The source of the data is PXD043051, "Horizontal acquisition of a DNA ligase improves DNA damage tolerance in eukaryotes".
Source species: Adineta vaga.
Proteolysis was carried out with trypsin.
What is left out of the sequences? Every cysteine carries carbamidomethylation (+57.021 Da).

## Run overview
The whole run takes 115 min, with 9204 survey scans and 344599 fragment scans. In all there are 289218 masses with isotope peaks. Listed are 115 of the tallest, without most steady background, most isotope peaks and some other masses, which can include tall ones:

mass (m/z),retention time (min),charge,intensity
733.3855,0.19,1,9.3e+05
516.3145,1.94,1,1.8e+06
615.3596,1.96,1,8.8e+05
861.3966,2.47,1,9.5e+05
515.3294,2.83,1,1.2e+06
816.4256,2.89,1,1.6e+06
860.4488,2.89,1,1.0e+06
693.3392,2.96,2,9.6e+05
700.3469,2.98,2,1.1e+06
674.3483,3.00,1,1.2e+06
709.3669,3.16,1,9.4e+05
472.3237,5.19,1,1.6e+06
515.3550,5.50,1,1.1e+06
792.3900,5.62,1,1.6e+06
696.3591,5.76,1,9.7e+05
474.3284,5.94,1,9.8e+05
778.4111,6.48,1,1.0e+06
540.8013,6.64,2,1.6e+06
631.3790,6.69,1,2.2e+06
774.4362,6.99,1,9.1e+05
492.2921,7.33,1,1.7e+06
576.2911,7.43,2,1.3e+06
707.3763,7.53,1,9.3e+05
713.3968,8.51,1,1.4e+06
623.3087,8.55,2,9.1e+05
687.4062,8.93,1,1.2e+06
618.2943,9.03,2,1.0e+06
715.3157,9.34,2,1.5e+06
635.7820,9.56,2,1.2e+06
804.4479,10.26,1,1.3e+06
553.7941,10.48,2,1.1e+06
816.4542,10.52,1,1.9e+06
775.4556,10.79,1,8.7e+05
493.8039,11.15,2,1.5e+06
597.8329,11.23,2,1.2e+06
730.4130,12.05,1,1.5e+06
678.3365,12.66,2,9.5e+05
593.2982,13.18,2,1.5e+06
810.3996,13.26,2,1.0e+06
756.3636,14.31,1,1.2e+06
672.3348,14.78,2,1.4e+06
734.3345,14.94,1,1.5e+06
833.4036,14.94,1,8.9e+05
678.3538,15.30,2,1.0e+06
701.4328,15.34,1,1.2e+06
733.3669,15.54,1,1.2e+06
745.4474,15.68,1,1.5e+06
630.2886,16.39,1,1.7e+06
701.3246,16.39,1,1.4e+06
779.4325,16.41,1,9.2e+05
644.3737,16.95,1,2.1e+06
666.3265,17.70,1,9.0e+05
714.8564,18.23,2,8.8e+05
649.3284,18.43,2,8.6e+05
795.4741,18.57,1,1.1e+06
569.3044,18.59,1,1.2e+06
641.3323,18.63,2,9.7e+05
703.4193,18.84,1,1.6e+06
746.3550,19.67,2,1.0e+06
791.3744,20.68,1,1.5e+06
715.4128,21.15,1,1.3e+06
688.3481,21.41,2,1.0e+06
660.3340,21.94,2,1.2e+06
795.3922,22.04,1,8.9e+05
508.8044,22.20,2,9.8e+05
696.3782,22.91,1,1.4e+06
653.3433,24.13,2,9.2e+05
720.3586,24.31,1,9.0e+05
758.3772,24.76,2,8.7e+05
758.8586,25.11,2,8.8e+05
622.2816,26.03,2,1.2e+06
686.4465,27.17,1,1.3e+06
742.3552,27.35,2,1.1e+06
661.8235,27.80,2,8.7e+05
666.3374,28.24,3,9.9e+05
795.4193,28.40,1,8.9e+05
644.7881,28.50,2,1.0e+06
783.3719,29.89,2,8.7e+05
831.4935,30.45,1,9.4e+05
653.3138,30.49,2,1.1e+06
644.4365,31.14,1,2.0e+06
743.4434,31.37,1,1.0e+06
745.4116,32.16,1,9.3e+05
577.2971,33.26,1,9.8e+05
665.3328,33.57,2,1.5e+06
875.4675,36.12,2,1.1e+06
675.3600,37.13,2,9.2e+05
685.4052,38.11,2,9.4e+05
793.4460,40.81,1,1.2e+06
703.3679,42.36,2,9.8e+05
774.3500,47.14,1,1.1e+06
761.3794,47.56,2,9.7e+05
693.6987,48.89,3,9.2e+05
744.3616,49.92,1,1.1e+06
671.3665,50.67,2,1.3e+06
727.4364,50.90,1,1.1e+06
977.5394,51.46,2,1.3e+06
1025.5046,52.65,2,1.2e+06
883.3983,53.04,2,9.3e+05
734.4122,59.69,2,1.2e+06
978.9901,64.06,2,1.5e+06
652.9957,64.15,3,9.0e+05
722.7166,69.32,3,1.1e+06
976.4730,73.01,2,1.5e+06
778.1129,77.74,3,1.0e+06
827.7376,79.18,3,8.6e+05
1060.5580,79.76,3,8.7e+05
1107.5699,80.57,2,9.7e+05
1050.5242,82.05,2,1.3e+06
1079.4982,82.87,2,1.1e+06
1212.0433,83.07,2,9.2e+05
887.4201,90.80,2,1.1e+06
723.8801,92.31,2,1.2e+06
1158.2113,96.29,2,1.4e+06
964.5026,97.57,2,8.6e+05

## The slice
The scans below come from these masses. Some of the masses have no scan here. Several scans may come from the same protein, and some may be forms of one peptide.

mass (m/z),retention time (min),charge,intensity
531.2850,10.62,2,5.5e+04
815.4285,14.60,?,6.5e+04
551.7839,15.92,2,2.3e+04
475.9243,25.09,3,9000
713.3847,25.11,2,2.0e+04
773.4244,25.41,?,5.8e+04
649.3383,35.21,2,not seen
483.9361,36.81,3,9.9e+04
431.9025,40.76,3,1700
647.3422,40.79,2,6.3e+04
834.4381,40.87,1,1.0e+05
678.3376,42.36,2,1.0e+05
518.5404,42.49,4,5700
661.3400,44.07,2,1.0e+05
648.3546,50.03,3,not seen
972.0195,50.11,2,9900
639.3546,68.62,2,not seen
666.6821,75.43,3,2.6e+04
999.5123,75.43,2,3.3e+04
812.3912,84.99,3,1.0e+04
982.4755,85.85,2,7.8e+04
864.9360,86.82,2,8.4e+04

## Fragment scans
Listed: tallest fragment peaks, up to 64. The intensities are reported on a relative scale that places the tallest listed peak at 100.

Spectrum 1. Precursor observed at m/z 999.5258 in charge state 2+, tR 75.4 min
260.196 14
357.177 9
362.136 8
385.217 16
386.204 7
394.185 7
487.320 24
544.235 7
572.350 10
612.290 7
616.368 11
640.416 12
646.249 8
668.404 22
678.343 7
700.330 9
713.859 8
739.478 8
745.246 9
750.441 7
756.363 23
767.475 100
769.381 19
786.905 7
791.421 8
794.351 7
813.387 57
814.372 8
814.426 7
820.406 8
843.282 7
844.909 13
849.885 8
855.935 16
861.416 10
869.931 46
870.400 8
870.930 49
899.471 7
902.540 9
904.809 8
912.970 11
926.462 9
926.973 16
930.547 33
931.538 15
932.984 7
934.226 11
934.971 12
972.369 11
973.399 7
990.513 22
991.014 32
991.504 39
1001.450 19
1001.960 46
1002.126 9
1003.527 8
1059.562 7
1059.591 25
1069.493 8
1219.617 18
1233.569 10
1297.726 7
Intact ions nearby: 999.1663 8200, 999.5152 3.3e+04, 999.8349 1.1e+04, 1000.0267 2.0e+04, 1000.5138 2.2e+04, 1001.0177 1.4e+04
Interpreted peaks:
y2	260.196
y4	487.320
y5	616.368
b3	385.217
b6	668.404
b7	767.475
b8	930.547
b9	1059.591
b10	1219.617
b12++	756.363
b13++	813.387
b14++	869.931
b15++	926.462
y11-NH3++	713.859
y14-H2O++	855.935
b7-NH3	750.441
b14-NH3++	861.416
a6	640.416
a7	739.478
a8	902.540
parent-H2O++	990.513
parent-NH3++	991.014
int(ENL)	357.177
Proposed sequence: IRDIGLVYECYENLIK
P(correct): 99%

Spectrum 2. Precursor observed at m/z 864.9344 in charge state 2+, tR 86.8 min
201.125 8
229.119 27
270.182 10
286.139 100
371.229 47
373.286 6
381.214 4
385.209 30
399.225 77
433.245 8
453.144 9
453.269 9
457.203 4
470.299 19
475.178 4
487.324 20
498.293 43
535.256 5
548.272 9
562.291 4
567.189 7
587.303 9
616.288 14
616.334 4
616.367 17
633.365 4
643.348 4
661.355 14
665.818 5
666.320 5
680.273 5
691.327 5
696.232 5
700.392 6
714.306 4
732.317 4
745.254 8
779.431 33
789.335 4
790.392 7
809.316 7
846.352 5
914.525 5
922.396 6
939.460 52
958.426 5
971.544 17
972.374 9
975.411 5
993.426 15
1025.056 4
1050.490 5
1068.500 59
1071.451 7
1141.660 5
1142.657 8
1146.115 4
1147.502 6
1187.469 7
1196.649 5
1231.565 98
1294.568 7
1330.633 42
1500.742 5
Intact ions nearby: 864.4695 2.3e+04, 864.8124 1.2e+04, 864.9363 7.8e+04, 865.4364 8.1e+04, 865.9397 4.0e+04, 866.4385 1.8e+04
Against scan 1, the neutral mass is about 269.18 Da lighter. The peaks in common include scan 1's y4 and y5. Shifted by that mass: scan 1's b6 to 399.225 (b4 here), b7 to 498.293 (b5 here), b8 to 661.355 (b6 here), b9 to 790.392 (b7 here).
Interpreted peaks:
y3	373.286
y4	487.324
y5	616.367
y6	779.431
y7	939.460
y8	1068.500
y9	1231.565
y9++	616.288
y10	1330.633
y10++	665.818
y12	1500.742
b2	229.119
b3	286.139
b4	399.225
b5	498.293
b6	661.355
b7	790.392
y4-NH3	470.299
y8-H2O	1050.490
b4-H2O	381.214
b6-H2O	643.348
a2	201.125
a4	371.229
a6	633.365
int(GLV)	270.182
int(GLVY)	433.245
int(YEC)	453.144
int(CYEN)	567.189
y10++ iso1	666.320
Proposed sequence: DIGLVYECYENLIK
P(correct): 99%

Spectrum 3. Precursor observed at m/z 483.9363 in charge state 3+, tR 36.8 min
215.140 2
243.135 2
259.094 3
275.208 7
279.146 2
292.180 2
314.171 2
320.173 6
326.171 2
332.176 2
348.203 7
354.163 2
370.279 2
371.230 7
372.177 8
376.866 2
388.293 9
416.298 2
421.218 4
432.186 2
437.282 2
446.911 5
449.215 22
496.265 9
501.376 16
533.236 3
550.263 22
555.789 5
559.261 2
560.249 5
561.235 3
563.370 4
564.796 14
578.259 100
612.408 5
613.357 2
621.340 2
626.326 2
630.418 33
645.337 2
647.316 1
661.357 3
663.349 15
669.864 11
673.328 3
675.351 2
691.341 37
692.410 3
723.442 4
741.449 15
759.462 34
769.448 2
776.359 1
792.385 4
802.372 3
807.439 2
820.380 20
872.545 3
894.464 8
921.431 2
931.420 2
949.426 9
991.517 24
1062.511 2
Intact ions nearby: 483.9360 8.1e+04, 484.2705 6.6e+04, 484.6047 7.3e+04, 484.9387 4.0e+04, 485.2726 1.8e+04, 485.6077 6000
Interpreted peaks:
y2	275.208
y3	388.293
y4	501.376
y5	630.418
y6	759.462
y7	872.545
b2	320.173
b3	449.215
b4	578.259
b5	691.341
b6	820.380
b7	949.426
b8	1062.511
y3-H2O	370.279
y5-H2O	612.408
y6-H2O	741.449
y6-H2O++	371.230
b3-NH3	432.186
b4-H2O	560.249
b4-NH3	561.235
b5-H2O	673.328
b6-H2O	802.372
b7-H2O	931.420
a2	292.180
a3	421.218
a4	550.263
a5	663.349
a6	792.385
a7	921.431
int(EI-CO)	215.140
int(EI)	243.135
int(EE)	259.094
int(EEI-H2O)	354.163
int(EEI)	372.177
Proposed sequence: RYEEIEEIIKK
P(correct): 99%
Looks chimeric with: IPIHPSDEFLKR [z=3] - y3 416.298, y4 563.370, y5 692.410, y6 807.439, y7 894.464, y8 991.517

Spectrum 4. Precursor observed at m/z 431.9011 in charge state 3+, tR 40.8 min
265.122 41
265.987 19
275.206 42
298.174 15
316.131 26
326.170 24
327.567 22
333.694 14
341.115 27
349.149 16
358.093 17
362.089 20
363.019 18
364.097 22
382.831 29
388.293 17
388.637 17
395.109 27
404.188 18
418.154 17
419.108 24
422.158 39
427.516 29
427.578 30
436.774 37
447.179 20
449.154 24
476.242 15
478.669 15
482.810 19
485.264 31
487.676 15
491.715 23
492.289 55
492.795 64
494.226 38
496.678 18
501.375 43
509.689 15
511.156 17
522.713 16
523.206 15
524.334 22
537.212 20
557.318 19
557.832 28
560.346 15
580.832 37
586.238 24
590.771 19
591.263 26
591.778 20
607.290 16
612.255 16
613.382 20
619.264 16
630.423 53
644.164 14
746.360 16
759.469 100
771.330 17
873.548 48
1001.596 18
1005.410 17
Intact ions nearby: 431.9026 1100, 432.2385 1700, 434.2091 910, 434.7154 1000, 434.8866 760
Against scan 3, this peptide measures about 156.11 Da lighter. The peaks in common include scan 3's y2, y3, y4, y5 and y6. Moved by the same mass: scan 3's b4 to 422.158 (b3 here).
Interpreted peaks:
y2	275.206
y3	388.293
y4	501.375
y5	630.423
y6	759.469
y7++	436.774
y8	1001.596
b3	422.158
y5-NH3	613.382
y8-H2O++	492.289
a2	265.122
int(IEEI)	485.264
y8-H2O++ iso1	492.795
Proposed sequence: YEEIEEIIKK
P(correct): 99%

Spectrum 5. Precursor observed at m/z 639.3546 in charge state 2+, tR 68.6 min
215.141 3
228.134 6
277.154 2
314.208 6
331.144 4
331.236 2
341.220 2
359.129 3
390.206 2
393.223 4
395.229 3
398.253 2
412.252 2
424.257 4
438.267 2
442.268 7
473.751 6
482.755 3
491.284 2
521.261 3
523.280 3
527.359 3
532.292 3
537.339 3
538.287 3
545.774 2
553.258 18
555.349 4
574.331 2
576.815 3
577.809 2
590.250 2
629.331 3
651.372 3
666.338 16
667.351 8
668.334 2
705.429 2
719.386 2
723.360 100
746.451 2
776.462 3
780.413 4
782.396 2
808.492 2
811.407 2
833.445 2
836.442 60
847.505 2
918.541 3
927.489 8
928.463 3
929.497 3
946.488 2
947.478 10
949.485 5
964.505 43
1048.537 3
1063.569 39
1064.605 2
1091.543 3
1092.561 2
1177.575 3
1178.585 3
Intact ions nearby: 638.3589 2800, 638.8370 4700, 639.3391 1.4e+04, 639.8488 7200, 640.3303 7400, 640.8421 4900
Interpreted peaks:
y3	393.223
y4	553.258
y5	666.338
y6	723.360
y7	836.442
y8	964.505
y8++	482.755
y9	1063.569
y9++	532.292
b2	215.141
b3	314.208
b4	442.268
b5	555.349
y8-NH3	947.478
b4-H2O	424.257
b5-H2O	537.339
a5	527.359
int(VQ)	228.134
int(GLC)	331.144
int(IVQ)	341.220
int(QLGL)	412.252
Proposed sequence: TIVQLGLCAFR
P(correct): 99%

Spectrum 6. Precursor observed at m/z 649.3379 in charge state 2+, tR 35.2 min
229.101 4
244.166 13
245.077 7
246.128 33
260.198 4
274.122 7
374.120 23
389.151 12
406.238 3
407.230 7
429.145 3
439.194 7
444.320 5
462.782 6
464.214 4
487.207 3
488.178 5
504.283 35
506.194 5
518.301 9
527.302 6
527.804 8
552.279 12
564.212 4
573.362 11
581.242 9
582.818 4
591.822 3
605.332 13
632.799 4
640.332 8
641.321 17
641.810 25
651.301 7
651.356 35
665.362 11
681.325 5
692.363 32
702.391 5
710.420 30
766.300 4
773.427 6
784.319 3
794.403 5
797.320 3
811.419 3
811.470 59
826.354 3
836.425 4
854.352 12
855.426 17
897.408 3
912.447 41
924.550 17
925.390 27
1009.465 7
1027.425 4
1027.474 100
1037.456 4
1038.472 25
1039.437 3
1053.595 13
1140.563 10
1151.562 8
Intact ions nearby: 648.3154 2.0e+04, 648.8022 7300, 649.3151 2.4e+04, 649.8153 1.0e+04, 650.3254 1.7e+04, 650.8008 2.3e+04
Interpreted peaks: nothing assigned
Proposed sequence: not identified

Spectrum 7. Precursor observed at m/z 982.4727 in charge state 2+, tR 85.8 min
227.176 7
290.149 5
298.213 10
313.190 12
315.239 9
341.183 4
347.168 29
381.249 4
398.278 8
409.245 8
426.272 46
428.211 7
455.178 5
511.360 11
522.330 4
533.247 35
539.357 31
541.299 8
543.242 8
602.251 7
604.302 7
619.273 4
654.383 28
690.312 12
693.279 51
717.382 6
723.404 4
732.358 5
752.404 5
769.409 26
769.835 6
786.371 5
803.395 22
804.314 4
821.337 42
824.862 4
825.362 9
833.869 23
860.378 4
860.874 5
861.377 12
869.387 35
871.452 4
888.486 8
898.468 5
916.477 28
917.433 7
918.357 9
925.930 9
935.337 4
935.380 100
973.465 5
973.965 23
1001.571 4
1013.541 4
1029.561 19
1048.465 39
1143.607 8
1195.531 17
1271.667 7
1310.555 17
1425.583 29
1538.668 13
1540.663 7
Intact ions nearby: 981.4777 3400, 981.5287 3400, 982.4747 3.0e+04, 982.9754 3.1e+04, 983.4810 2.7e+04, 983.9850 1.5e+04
Interpreted peaks:
y2	290.149
y3	347.168
y4	533.247
y5	693.279
y6	821.337
y7	935.380
y8	1048.465
y9	1195.531
y10	1310.555
y11	1425.583
y12	1538.668
y12++	769.835
y13++	833.869
y14++	869.387
y15++	925.930
b2	227.176
b3	298.213
b4	426.272
b5	539.357
b6	654.383
b7	769.409
b8	916.477
b9	1029.561
b10	1143.607
b11	1271.667
y6-NH3	804.314
y7-NH3	918.357
y13-H2O++	824.862
y13-NH3++	825.362
y14-H2O++	860.378
y14-NH3++	860.874
b4-NH3	409.245
b5-NH3	522.330
b8-H2O	898.468
a4	398.278
a5	511.360
a8	888.486
a9	1001.571
parent-H2O++	973.465
parent-NH3++	973.965
int(AQLD)	428.211
Proposed sequence: ILAQLDDFINQCWGDR
P(correct): 99%

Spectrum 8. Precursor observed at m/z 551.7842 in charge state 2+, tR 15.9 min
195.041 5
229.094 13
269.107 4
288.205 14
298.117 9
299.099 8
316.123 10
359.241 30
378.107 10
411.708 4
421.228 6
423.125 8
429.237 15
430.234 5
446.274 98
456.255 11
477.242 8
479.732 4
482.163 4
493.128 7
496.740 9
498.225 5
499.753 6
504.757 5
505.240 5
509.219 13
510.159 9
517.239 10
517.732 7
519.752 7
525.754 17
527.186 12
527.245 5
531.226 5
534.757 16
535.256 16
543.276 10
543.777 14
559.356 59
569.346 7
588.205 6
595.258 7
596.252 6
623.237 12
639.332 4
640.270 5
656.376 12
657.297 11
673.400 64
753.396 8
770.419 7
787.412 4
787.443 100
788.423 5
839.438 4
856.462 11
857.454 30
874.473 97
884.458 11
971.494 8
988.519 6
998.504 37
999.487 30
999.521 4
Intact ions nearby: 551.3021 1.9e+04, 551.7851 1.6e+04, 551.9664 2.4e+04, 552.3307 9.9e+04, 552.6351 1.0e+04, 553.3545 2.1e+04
Interpreted peaks:
y2	288.205
y3	359.241
y4	446.274
y5	559.356
y6	673.400
y7	787.443
y8	874.473
y9	988.519
b2	229.094
b3	316.123
b6	657.297
y6-NH3	656.376
y7-NH3	770.419
y8-H2O	856.462
y8-NH3	857.454
y9-NH3	971.494
b3-H2O	298.117
b3-NH3	299.099
b5-NH3	527.186
b6-NH3	640.270
parent-NH3++	543.276
parent-NH3++ iso1	543.777
Proposed sequence: NNSNNLSALR
P(correct): 99%

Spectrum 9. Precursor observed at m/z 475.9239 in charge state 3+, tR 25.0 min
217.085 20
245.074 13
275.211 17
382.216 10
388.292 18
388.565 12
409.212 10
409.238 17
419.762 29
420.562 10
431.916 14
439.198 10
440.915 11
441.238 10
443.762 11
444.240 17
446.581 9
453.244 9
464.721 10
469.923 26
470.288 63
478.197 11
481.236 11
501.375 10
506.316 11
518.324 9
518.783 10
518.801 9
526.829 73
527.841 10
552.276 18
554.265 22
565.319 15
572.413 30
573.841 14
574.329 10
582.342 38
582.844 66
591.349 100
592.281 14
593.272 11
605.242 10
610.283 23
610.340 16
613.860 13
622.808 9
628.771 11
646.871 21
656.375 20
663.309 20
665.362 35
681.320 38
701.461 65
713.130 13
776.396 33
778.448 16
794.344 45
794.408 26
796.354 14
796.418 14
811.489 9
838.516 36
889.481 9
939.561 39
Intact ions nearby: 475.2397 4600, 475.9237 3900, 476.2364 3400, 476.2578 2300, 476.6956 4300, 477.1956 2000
Interpreted peaks: nothing assigned
Proposed sequence: no reliable match

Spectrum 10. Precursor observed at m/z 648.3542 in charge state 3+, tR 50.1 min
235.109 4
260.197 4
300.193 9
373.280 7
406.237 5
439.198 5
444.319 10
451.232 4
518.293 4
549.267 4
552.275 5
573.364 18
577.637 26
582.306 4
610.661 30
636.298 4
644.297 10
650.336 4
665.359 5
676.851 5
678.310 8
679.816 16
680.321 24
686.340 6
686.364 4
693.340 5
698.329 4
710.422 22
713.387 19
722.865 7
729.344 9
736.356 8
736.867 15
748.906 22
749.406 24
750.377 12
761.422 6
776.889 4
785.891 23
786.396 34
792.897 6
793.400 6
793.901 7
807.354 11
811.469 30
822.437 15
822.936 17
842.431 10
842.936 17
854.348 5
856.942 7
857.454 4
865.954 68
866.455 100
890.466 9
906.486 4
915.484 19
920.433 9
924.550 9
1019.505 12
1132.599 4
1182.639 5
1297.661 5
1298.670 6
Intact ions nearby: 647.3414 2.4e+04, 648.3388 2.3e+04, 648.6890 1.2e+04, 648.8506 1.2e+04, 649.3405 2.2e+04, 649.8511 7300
Interpreted peaks: nothing assigned
Proposed sequence: unidentified

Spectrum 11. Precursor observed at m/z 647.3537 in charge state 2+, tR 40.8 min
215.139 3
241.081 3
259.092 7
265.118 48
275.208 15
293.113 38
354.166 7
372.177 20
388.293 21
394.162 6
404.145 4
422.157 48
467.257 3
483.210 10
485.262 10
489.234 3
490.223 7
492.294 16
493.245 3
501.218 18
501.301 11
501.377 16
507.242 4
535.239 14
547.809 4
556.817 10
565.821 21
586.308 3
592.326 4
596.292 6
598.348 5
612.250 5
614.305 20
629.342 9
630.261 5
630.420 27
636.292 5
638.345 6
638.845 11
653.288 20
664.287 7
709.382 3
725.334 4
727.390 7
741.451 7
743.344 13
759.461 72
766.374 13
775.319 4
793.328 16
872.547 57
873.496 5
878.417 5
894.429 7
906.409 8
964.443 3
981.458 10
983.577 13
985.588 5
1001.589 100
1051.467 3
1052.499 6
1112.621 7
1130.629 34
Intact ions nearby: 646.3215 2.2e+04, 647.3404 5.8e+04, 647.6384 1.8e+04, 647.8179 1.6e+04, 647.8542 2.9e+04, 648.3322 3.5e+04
Same neutral mass as scan 4, in a different charge state and at about the same time. Shared peaks include scan 4's b3, y2, y3, y4, y5, y6 and y8.
Interpreted peaks:
y2	275.208
y3	388.293
y4	501.377
y5	630.420
y6	759.461
y7	872.547
y8	1001.589
y8++	501.301
y9	1130.629
y9++	565.821
b2	293.113
b3	422.157
b4	535.239
b5	664.287
b6	793.328
b7	906.409
y6-H2O	741.451
y8-H2O	983.577
y8-H2O++	492.294
y9-H2O	1112.621
y9-H2O++	556.817
b3-H2O	404.145
b6-H2O	775.319
a2	265.118
a3	394.162
a5	636.292
a7	878.417
parent-H2O++	638.345
parent-NH3++	638.845
int(EE-H2O)	241.081
int(EE)	259.092
int(EEI-H2O)	354.166
int(EEI)	372.177
int(IEEI)	485.262
int(EEIE)	501.218
Proposed sequence: YEEIEEIIKK
P(correct): 99%
Looks chimeric with: ELASQIYDEAR [z=2] - y4 490.223, y5 653.288, y6 766.374, y7 894.429, y9 1052.499

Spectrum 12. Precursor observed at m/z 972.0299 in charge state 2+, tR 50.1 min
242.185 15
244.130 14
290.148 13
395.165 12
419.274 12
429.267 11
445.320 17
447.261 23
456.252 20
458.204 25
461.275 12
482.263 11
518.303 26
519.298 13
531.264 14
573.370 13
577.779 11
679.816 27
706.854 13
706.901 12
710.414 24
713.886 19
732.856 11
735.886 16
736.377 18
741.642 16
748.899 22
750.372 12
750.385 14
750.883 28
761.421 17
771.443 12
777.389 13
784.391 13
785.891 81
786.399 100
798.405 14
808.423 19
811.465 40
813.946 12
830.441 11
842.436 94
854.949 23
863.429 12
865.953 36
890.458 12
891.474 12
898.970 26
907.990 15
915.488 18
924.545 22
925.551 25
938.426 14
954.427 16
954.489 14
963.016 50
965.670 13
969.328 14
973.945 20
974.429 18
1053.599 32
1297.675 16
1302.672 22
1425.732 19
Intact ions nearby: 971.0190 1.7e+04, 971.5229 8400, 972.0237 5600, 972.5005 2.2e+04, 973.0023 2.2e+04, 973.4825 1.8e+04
Interpreted peaks: nothing assigned
Proposed sequence: no confident match

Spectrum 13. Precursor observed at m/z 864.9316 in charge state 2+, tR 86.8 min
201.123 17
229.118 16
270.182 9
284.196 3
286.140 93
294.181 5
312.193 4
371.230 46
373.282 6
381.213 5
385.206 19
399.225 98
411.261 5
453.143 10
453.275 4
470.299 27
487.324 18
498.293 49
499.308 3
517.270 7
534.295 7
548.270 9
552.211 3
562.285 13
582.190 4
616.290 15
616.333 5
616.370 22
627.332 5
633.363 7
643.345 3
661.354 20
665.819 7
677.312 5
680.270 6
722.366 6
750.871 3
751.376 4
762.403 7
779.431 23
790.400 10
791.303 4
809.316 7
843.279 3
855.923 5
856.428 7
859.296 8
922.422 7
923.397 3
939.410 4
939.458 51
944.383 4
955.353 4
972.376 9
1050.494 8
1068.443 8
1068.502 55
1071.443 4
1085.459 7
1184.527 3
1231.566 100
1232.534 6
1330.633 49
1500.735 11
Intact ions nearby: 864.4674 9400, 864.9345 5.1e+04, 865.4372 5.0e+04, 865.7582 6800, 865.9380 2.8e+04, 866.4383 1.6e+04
Same precursor as scan 2 and at about the same time. The peaks in common include scan 2's y6, y7, y8, y9, y9++, y10, y10++ and y12.
Interpreted peaks:
y3	373.282
y4	487.324
y5	616.370
y6	779.431
y7	939.458
y8	1068.502
y9	1231.566
y9++	616.290
y10	1330.633
y10++	665.819
y11++	722.366
y12	1500.735
y12++	750.871
b2	229.118
b3	286.140
b4	399.225
b5	498.293
b6	661.354
b7	790.400
y4-NH3	470.299
y6-NH3	762.403
y7-NH3	922.422
y8-H2O	1050.494
b4-H2O	381.213
b6-H2O	643.345
a2	201.123
a4	371.230
a6	633.363
parent-H2O++	855.923
parent-NH3++	856.428
int(GLV)	270.182
int(IGL)	284.196
int(YEC)	453.143
int(VYEC)	552.211
int(ECYE)	582.190
y12++ iso1	751.376
Proposed sequence: DIGLVYECYENLIK
P(correct): 99%

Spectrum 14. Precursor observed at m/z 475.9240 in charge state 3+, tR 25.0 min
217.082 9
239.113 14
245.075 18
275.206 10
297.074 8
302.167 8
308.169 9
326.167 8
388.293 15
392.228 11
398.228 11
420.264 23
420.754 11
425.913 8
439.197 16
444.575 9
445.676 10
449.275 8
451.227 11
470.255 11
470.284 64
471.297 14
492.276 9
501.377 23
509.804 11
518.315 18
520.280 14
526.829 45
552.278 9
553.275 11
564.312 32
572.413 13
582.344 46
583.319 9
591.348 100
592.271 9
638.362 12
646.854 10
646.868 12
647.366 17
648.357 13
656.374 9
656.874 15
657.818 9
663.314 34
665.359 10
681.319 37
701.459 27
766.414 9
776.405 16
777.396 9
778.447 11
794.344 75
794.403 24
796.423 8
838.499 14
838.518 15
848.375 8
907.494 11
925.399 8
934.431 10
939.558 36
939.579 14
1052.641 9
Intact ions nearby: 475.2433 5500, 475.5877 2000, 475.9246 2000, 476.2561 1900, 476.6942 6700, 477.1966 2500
Interpreted peaks: nothing assigned
Proposed sequence: no confident match

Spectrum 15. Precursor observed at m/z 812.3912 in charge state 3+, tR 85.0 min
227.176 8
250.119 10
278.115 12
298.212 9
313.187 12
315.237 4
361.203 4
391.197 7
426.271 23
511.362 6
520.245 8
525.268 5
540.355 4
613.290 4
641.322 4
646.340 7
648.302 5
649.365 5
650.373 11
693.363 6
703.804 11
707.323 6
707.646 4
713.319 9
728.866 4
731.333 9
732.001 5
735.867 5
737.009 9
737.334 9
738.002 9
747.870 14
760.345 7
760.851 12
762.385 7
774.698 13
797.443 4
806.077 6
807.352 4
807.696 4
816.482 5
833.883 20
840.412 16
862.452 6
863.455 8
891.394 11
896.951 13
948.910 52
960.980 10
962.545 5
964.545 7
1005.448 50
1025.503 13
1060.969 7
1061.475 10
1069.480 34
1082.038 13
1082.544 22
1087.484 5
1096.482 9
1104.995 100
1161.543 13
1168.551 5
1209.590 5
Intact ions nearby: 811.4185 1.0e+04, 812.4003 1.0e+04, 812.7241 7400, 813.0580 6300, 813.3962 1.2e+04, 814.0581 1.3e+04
Relative to scan 7, this peptide measures about 471.22 Da heavier. The peaks in common include that scan's b2, b3 and b4. Moved by the same mass, divided by the ion's charge: that scan's y12++ to 1005.448 (y15++ here), y13++ to 1069.480 (y16++ here), y14++ to 1104.995 (y17++ here), y15++ to 1161.543 (y18++ here).
Interpreted peaks:
y4	646.340
y10++	703.804
y11++	760.345
y12++	833.883
y13++	891.394
y14++	948.910
y15++	1005.448
y16++	1069.480
y16+++	713.319
y17++	1104.995
y18++	1161.543
y18+++	774.698
b2	227.176
b3	298.212
b4	426.271
y16-NH3++	1060.969
y17-NH3++	1096.482
int(LAQ)	313.187
y11++ iso1	760.851
y16-NH3++ iso1	1061.475
Proposed sequence: ILAQLDDFINQCWGDREWR
P(correct): 99%

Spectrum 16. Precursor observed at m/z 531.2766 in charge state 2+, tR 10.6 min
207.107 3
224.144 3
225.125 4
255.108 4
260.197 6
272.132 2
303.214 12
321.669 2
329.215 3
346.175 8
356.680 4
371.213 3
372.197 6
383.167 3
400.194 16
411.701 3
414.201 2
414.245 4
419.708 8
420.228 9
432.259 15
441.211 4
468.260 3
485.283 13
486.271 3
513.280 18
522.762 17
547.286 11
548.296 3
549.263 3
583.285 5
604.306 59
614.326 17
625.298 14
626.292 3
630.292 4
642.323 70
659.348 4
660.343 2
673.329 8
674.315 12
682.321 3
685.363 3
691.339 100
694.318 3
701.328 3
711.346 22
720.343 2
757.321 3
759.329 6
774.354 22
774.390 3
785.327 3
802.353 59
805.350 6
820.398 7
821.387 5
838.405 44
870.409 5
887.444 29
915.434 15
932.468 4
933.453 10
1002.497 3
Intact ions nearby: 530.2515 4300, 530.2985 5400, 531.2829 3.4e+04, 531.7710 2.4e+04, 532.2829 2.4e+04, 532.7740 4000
Interpreted peaks:
y2	260.197
y3	420.228
y4	549.263
b2	272.132
b3	400.194
b4	513.280
b5	642.323
b5++	321.669
b6	802.353
b7	915.434
b2-NH3	255.108
b3-NH3	383.167
b5-NH3	625.298
b6-NH3	785.327
a3	372.197
a4	485.283
a5	614.326
a6	774.354
a7	887.444
parent-NH3++	522.762
Proposed sequence: RDQLECLK
P(correct): 99%

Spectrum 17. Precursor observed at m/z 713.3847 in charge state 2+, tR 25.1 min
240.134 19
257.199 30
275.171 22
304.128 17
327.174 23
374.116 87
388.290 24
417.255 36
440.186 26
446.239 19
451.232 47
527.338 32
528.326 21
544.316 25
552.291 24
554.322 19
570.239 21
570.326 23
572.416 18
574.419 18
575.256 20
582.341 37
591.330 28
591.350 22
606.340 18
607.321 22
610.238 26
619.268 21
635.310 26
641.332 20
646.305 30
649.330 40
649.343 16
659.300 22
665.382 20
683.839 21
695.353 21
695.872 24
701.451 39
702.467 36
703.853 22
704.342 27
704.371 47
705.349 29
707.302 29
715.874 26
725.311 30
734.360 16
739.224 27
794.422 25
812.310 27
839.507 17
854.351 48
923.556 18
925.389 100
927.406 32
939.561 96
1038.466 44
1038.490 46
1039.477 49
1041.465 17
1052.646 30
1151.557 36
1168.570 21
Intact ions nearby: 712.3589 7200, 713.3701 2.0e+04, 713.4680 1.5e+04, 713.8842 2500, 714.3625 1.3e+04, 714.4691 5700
Interpreted peaks: nothing assigned
Proposed sequence: not identified

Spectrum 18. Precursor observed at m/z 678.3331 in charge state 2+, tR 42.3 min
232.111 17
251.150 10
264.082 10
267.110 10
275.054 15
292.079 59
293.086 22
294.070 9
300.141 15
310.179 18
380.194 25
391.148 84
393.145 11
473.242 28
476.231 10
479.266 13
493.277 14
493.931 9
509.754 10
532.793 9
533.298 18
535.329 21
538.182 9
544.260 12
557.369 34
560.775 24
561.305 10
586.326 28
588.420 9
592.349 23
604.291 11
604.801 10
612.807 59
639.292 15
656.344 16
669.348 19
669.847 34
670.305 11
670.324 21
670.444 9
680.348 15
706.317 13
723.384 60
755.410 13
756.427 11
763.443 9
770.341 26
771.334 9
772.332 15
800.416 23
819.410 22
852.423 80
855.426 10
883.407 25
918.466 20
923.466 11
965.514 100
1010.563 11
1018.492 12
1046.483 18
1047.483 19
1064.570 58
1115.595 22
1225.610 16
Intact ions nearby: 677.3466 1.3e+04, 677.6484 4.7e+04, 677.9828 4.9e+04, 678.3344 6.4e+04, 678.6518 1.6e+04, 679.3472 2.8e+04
Interpreted peaks:
y2	310.179
y3	473.242
y4	586.326
y5	723.384
y6	852.423
y7	965.514
y8	1064.570
y8++	532.793
y9++	612.807
b2	292.079
b3	391.148
b6	770.341
b7	883.407
b8	1046.483
y9-NH3++	604.291
a2	264.082
a7	855.426
a8	1018.492
int(HL)	251.150
int(EH)	267.110
int(IEH)	380.194
int(VIEH)	479.266
int(IEHL)	493.277
b8 iso1	1047.483
Proposed sequence: MCVIEHLYYK
P(correct): 99%

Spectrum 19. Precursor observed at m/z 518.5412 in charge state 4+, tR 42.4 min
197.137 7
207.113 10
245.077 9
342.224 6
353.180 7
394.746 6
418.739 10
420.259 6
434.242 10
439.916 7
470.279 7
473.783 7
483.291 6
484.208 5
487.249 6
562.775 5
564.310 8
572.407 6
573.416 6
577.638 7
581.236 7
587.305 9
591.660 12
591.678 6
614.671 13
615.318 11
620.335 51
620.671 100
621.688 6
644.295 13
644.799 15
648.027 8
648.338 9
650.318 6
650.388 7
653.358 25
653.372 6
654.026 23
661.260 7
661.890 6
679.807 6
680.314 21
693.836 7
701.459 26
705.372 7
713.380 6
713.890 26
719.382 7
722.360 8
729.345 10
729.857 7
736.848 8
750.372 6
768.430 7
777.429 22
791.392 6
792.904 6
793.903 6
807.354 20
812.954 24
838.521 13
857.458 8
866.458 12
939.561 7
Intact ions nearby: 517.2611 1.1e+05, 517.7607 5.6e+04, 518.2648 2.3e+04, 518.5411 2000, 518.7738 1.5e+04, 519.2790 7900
Interpreted peaks: nothing assigned
Proposed sequence: unknown

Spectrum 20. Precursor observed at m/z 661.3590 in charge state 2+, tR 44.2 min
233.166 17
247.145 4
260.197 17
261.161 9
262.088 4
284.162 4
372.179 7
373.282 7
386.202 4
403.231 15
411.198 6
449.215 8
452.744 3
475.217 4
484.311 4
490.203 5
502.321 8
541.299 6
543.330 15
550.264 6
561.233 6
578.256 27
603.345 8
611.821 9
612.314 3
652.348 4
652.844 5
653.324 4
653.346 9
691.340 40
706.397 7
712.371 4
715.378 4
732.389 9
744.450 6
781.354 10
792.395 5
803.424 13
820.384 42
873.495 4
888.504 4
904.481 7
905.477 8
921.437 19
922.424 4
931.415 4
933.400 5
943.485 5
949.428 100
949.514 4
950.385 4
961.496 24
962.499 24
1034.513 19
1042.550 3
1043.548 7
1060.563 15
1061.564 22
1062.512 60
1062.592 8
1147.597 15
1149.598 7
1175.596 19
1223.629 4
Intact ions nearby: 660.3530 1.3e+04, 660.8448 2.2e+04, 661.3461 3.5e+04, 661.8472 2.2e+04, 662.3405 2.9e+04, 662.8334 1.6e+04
Compared with scan 3, the neutral mass is about 128.08 Da lighter. The peaks in common include that scan's b3, b4, b5, b6, b7 and b8. Shifted by that mass: that scan's y7 to 744.450 (y6 here).
Interpreted peaks:
y2	260.197
y3	373.282
y4	502.321
y6	744.450
y7	873.495
b3	449.215
b4	578.256
b5	691.340
b6	820.384
b7	949.428
b7++	475.217
b8	1062.512
b9	1175.596
y4-H2O	484.311
y9-H2O	1147.597
b4-NH3	561.233
b7-H2O	931.415
a4	550.264
a6	792.395
a7	921.437
a8	1034.513
parent-H2O++	652.348
parent-NH3++	652.844
int(EEI)	372.179
Proposed sequence: RYEEIEEIIK
P(correct): 95%

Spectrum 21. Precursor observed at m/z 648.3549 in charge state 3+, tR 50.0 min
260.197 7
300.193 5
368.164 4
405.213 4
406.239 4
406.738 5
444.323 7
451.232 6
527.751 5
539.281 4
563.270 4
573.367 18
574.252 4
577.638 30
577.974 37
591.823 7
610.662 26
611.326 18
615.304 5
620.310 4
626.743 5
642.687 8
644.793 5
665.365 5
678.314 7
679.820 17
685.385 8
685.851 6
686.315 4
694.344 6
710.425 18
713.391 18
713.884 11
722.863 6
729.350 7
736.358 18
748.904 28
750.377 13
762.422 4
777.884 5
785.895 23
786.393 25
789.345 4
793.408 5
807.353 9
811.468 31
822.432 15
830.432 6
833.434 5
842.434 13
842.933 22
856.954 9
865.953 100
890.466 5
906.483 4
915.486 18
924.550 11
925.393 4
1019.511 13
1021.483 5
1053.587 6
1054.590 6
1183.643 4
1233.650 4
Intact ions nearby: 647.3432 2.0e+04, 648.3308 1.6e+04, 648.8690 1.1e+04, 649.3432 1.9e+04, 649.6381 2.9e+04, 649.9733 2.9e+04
Interpreted peaks: nothing assigned
Proposed sequence: unassigned

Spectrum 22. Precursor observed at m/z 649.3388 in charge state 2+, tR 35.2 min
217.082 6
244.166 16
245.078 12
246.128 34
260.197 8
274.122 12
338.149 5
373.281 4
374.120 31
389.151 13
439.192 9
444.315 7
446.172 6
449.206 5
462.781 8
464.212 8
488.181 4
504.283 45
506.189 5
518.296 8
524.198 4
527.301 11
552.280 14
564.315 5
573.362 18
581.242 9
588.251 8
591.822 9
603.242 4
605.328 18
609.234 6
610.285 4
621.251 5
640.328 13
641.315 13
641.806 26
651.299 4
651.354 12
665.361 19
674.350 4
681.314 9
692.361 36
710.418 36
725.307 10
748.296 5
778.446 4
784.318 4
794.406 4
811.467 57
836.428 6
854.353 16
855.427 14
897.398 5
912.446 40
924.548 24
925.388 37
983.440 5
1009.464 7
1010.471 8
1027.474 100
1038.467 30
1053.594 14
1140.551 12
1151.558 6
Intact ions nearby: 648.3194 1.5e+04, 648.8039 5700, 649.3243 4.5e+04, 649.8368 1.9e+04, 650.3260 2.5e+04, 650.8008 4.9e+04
Interpreted peaks: nothing assigned
Proposed sequence: no peptide assigned

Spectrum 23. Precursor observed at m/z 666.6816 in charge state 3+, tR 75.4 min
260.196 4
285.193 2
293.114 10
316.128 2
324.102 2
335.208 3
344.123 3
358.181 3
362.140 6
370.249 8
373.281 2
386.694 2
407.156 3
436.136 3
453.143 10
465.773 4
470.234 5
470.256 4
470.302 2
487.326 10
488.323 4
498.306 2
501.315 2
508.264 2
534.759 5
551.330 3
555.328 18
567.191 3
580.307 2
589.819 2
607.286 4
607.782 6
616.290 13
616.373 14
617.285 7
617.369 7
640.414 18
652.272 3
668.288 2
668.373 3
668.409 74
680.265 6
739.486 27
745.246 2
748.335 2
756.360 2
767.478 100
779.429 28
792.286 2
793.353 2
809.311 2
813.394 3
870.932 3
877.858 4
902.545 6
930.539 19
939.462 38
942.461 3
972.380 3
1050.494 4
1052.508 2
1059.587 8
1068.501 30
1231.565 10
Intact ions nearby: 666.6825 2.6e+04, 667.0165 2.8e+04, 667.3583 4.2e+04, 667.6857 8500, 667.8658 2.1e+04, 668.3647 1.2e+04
The same neutral mass as scan 1, in a different charge state and at about the same time. The peaks in common include scan 1's b7, b8, b9, b12++, b13++, y2, y4 and y5.
Interpreted peaks:
y2	260.196
y3	373.281
y4	487.326
y5	616.373
y6	779.429
y7	939.462
y7++	470.234
y8	1068.501
y8++	534.759
y9	1231.565
y9++	616.290
b4	498.306
b5	555.328
b6	668.409
b7	767.478
b8	930.539
b8++	465.773
b9	1059.587
b12++	756.360
b13++	813.394
y4-NH3	470.302
y8-H2O	1050.494
y9-H2O++	607.286
y9-NH3++	607.782
a6	640.414
a7	739.486
a8	902.545
int(YE)	293.114
int(CY)	324.102
int(YEN)	407.156
int(YEC)	453.143
int(CYEN)	567.191
Proposed sequence: IRDIGLVYECYENLIK
P(correct): 99%

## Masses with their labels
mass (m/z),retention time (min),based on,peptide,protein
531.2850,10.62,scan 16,RDQLECLK,Eukaryotic translation initiation factor 3 subunit C (A0A815UQH6)
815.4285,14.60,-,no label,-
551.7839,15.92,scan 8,NNSNNLSALR,Eukaryotic translation initiation factor 3 subunit C (A0A815UQH6)
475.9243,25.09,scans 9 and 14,no label,-
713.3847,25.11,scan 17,no label,-
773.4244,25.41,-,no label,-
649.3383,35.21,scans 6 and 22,no label,-
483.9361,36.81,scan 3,RYEEIEEIIKK,Eukaryotic translation initiation factor 3 subunit C (A0A815UQH6)
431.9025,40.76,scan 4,YEEIEEIIKK,Eukaryotic translation initiation factor 3 subunit C (A0A815UQH6)
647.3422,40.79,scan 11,YEEIEEIIKK,Eukaryotic translation initiation factor 3 subunit C (A0A815UQH6)
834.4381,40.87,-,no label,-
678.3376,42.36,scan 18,MCVIEHLYYK,a variant or close relative of Eukaryotic translation initiation factor 3 subunit C (A0A815UQH6)
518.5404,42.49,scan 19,no label,-
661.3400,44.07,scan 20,RYEEIEEIIK,Eukaryotic translation initiation factor 3 subunit C (A0A815UQH6)
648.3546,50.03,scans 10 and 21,no label,-
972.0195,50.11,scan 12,no label,-
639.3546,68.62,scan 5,TIVQLGLCAFR,a variant or close relative of Eukaryotic translation initiation factor 3 subunit C (A0A815UQH6)
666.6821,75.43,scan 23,IRDIGLVYECYENLIK,Eukaryotic translation initiation factor 3 subunit C (A0A815UQH6)
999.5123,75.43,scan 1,IRDIGLVYECYENLIK,Eukaryotic translation initiation factor 3 subunit C (A0A815UQH6)
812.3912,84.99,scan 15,ILAQLDDFINQCWGDREWR,Eukaryotic translation initiation factor 3 subunit C (A0A815UQH6)
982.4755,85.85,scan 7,ILAQLDDFINQCWGDR,Eukaryotic translation initiation factor 3 subunit C (A0A815UQH6)
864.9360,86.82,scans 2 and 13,DIGLVYECYENLIK,Eukaryotic translation initiation factor 3 subunit C (A0A815UQH6)

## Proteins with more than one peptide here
- Scans 1, 2, 3, 4, 5, 7, 8, 11, 13, 15, 16, 18, 20 and 23: 11 peptides of Eukaryotic translation initiation factor 3 subunit C (BJG266_LOCUS44057, A0A815UQH6, Adineta steineri) or of its close relatives.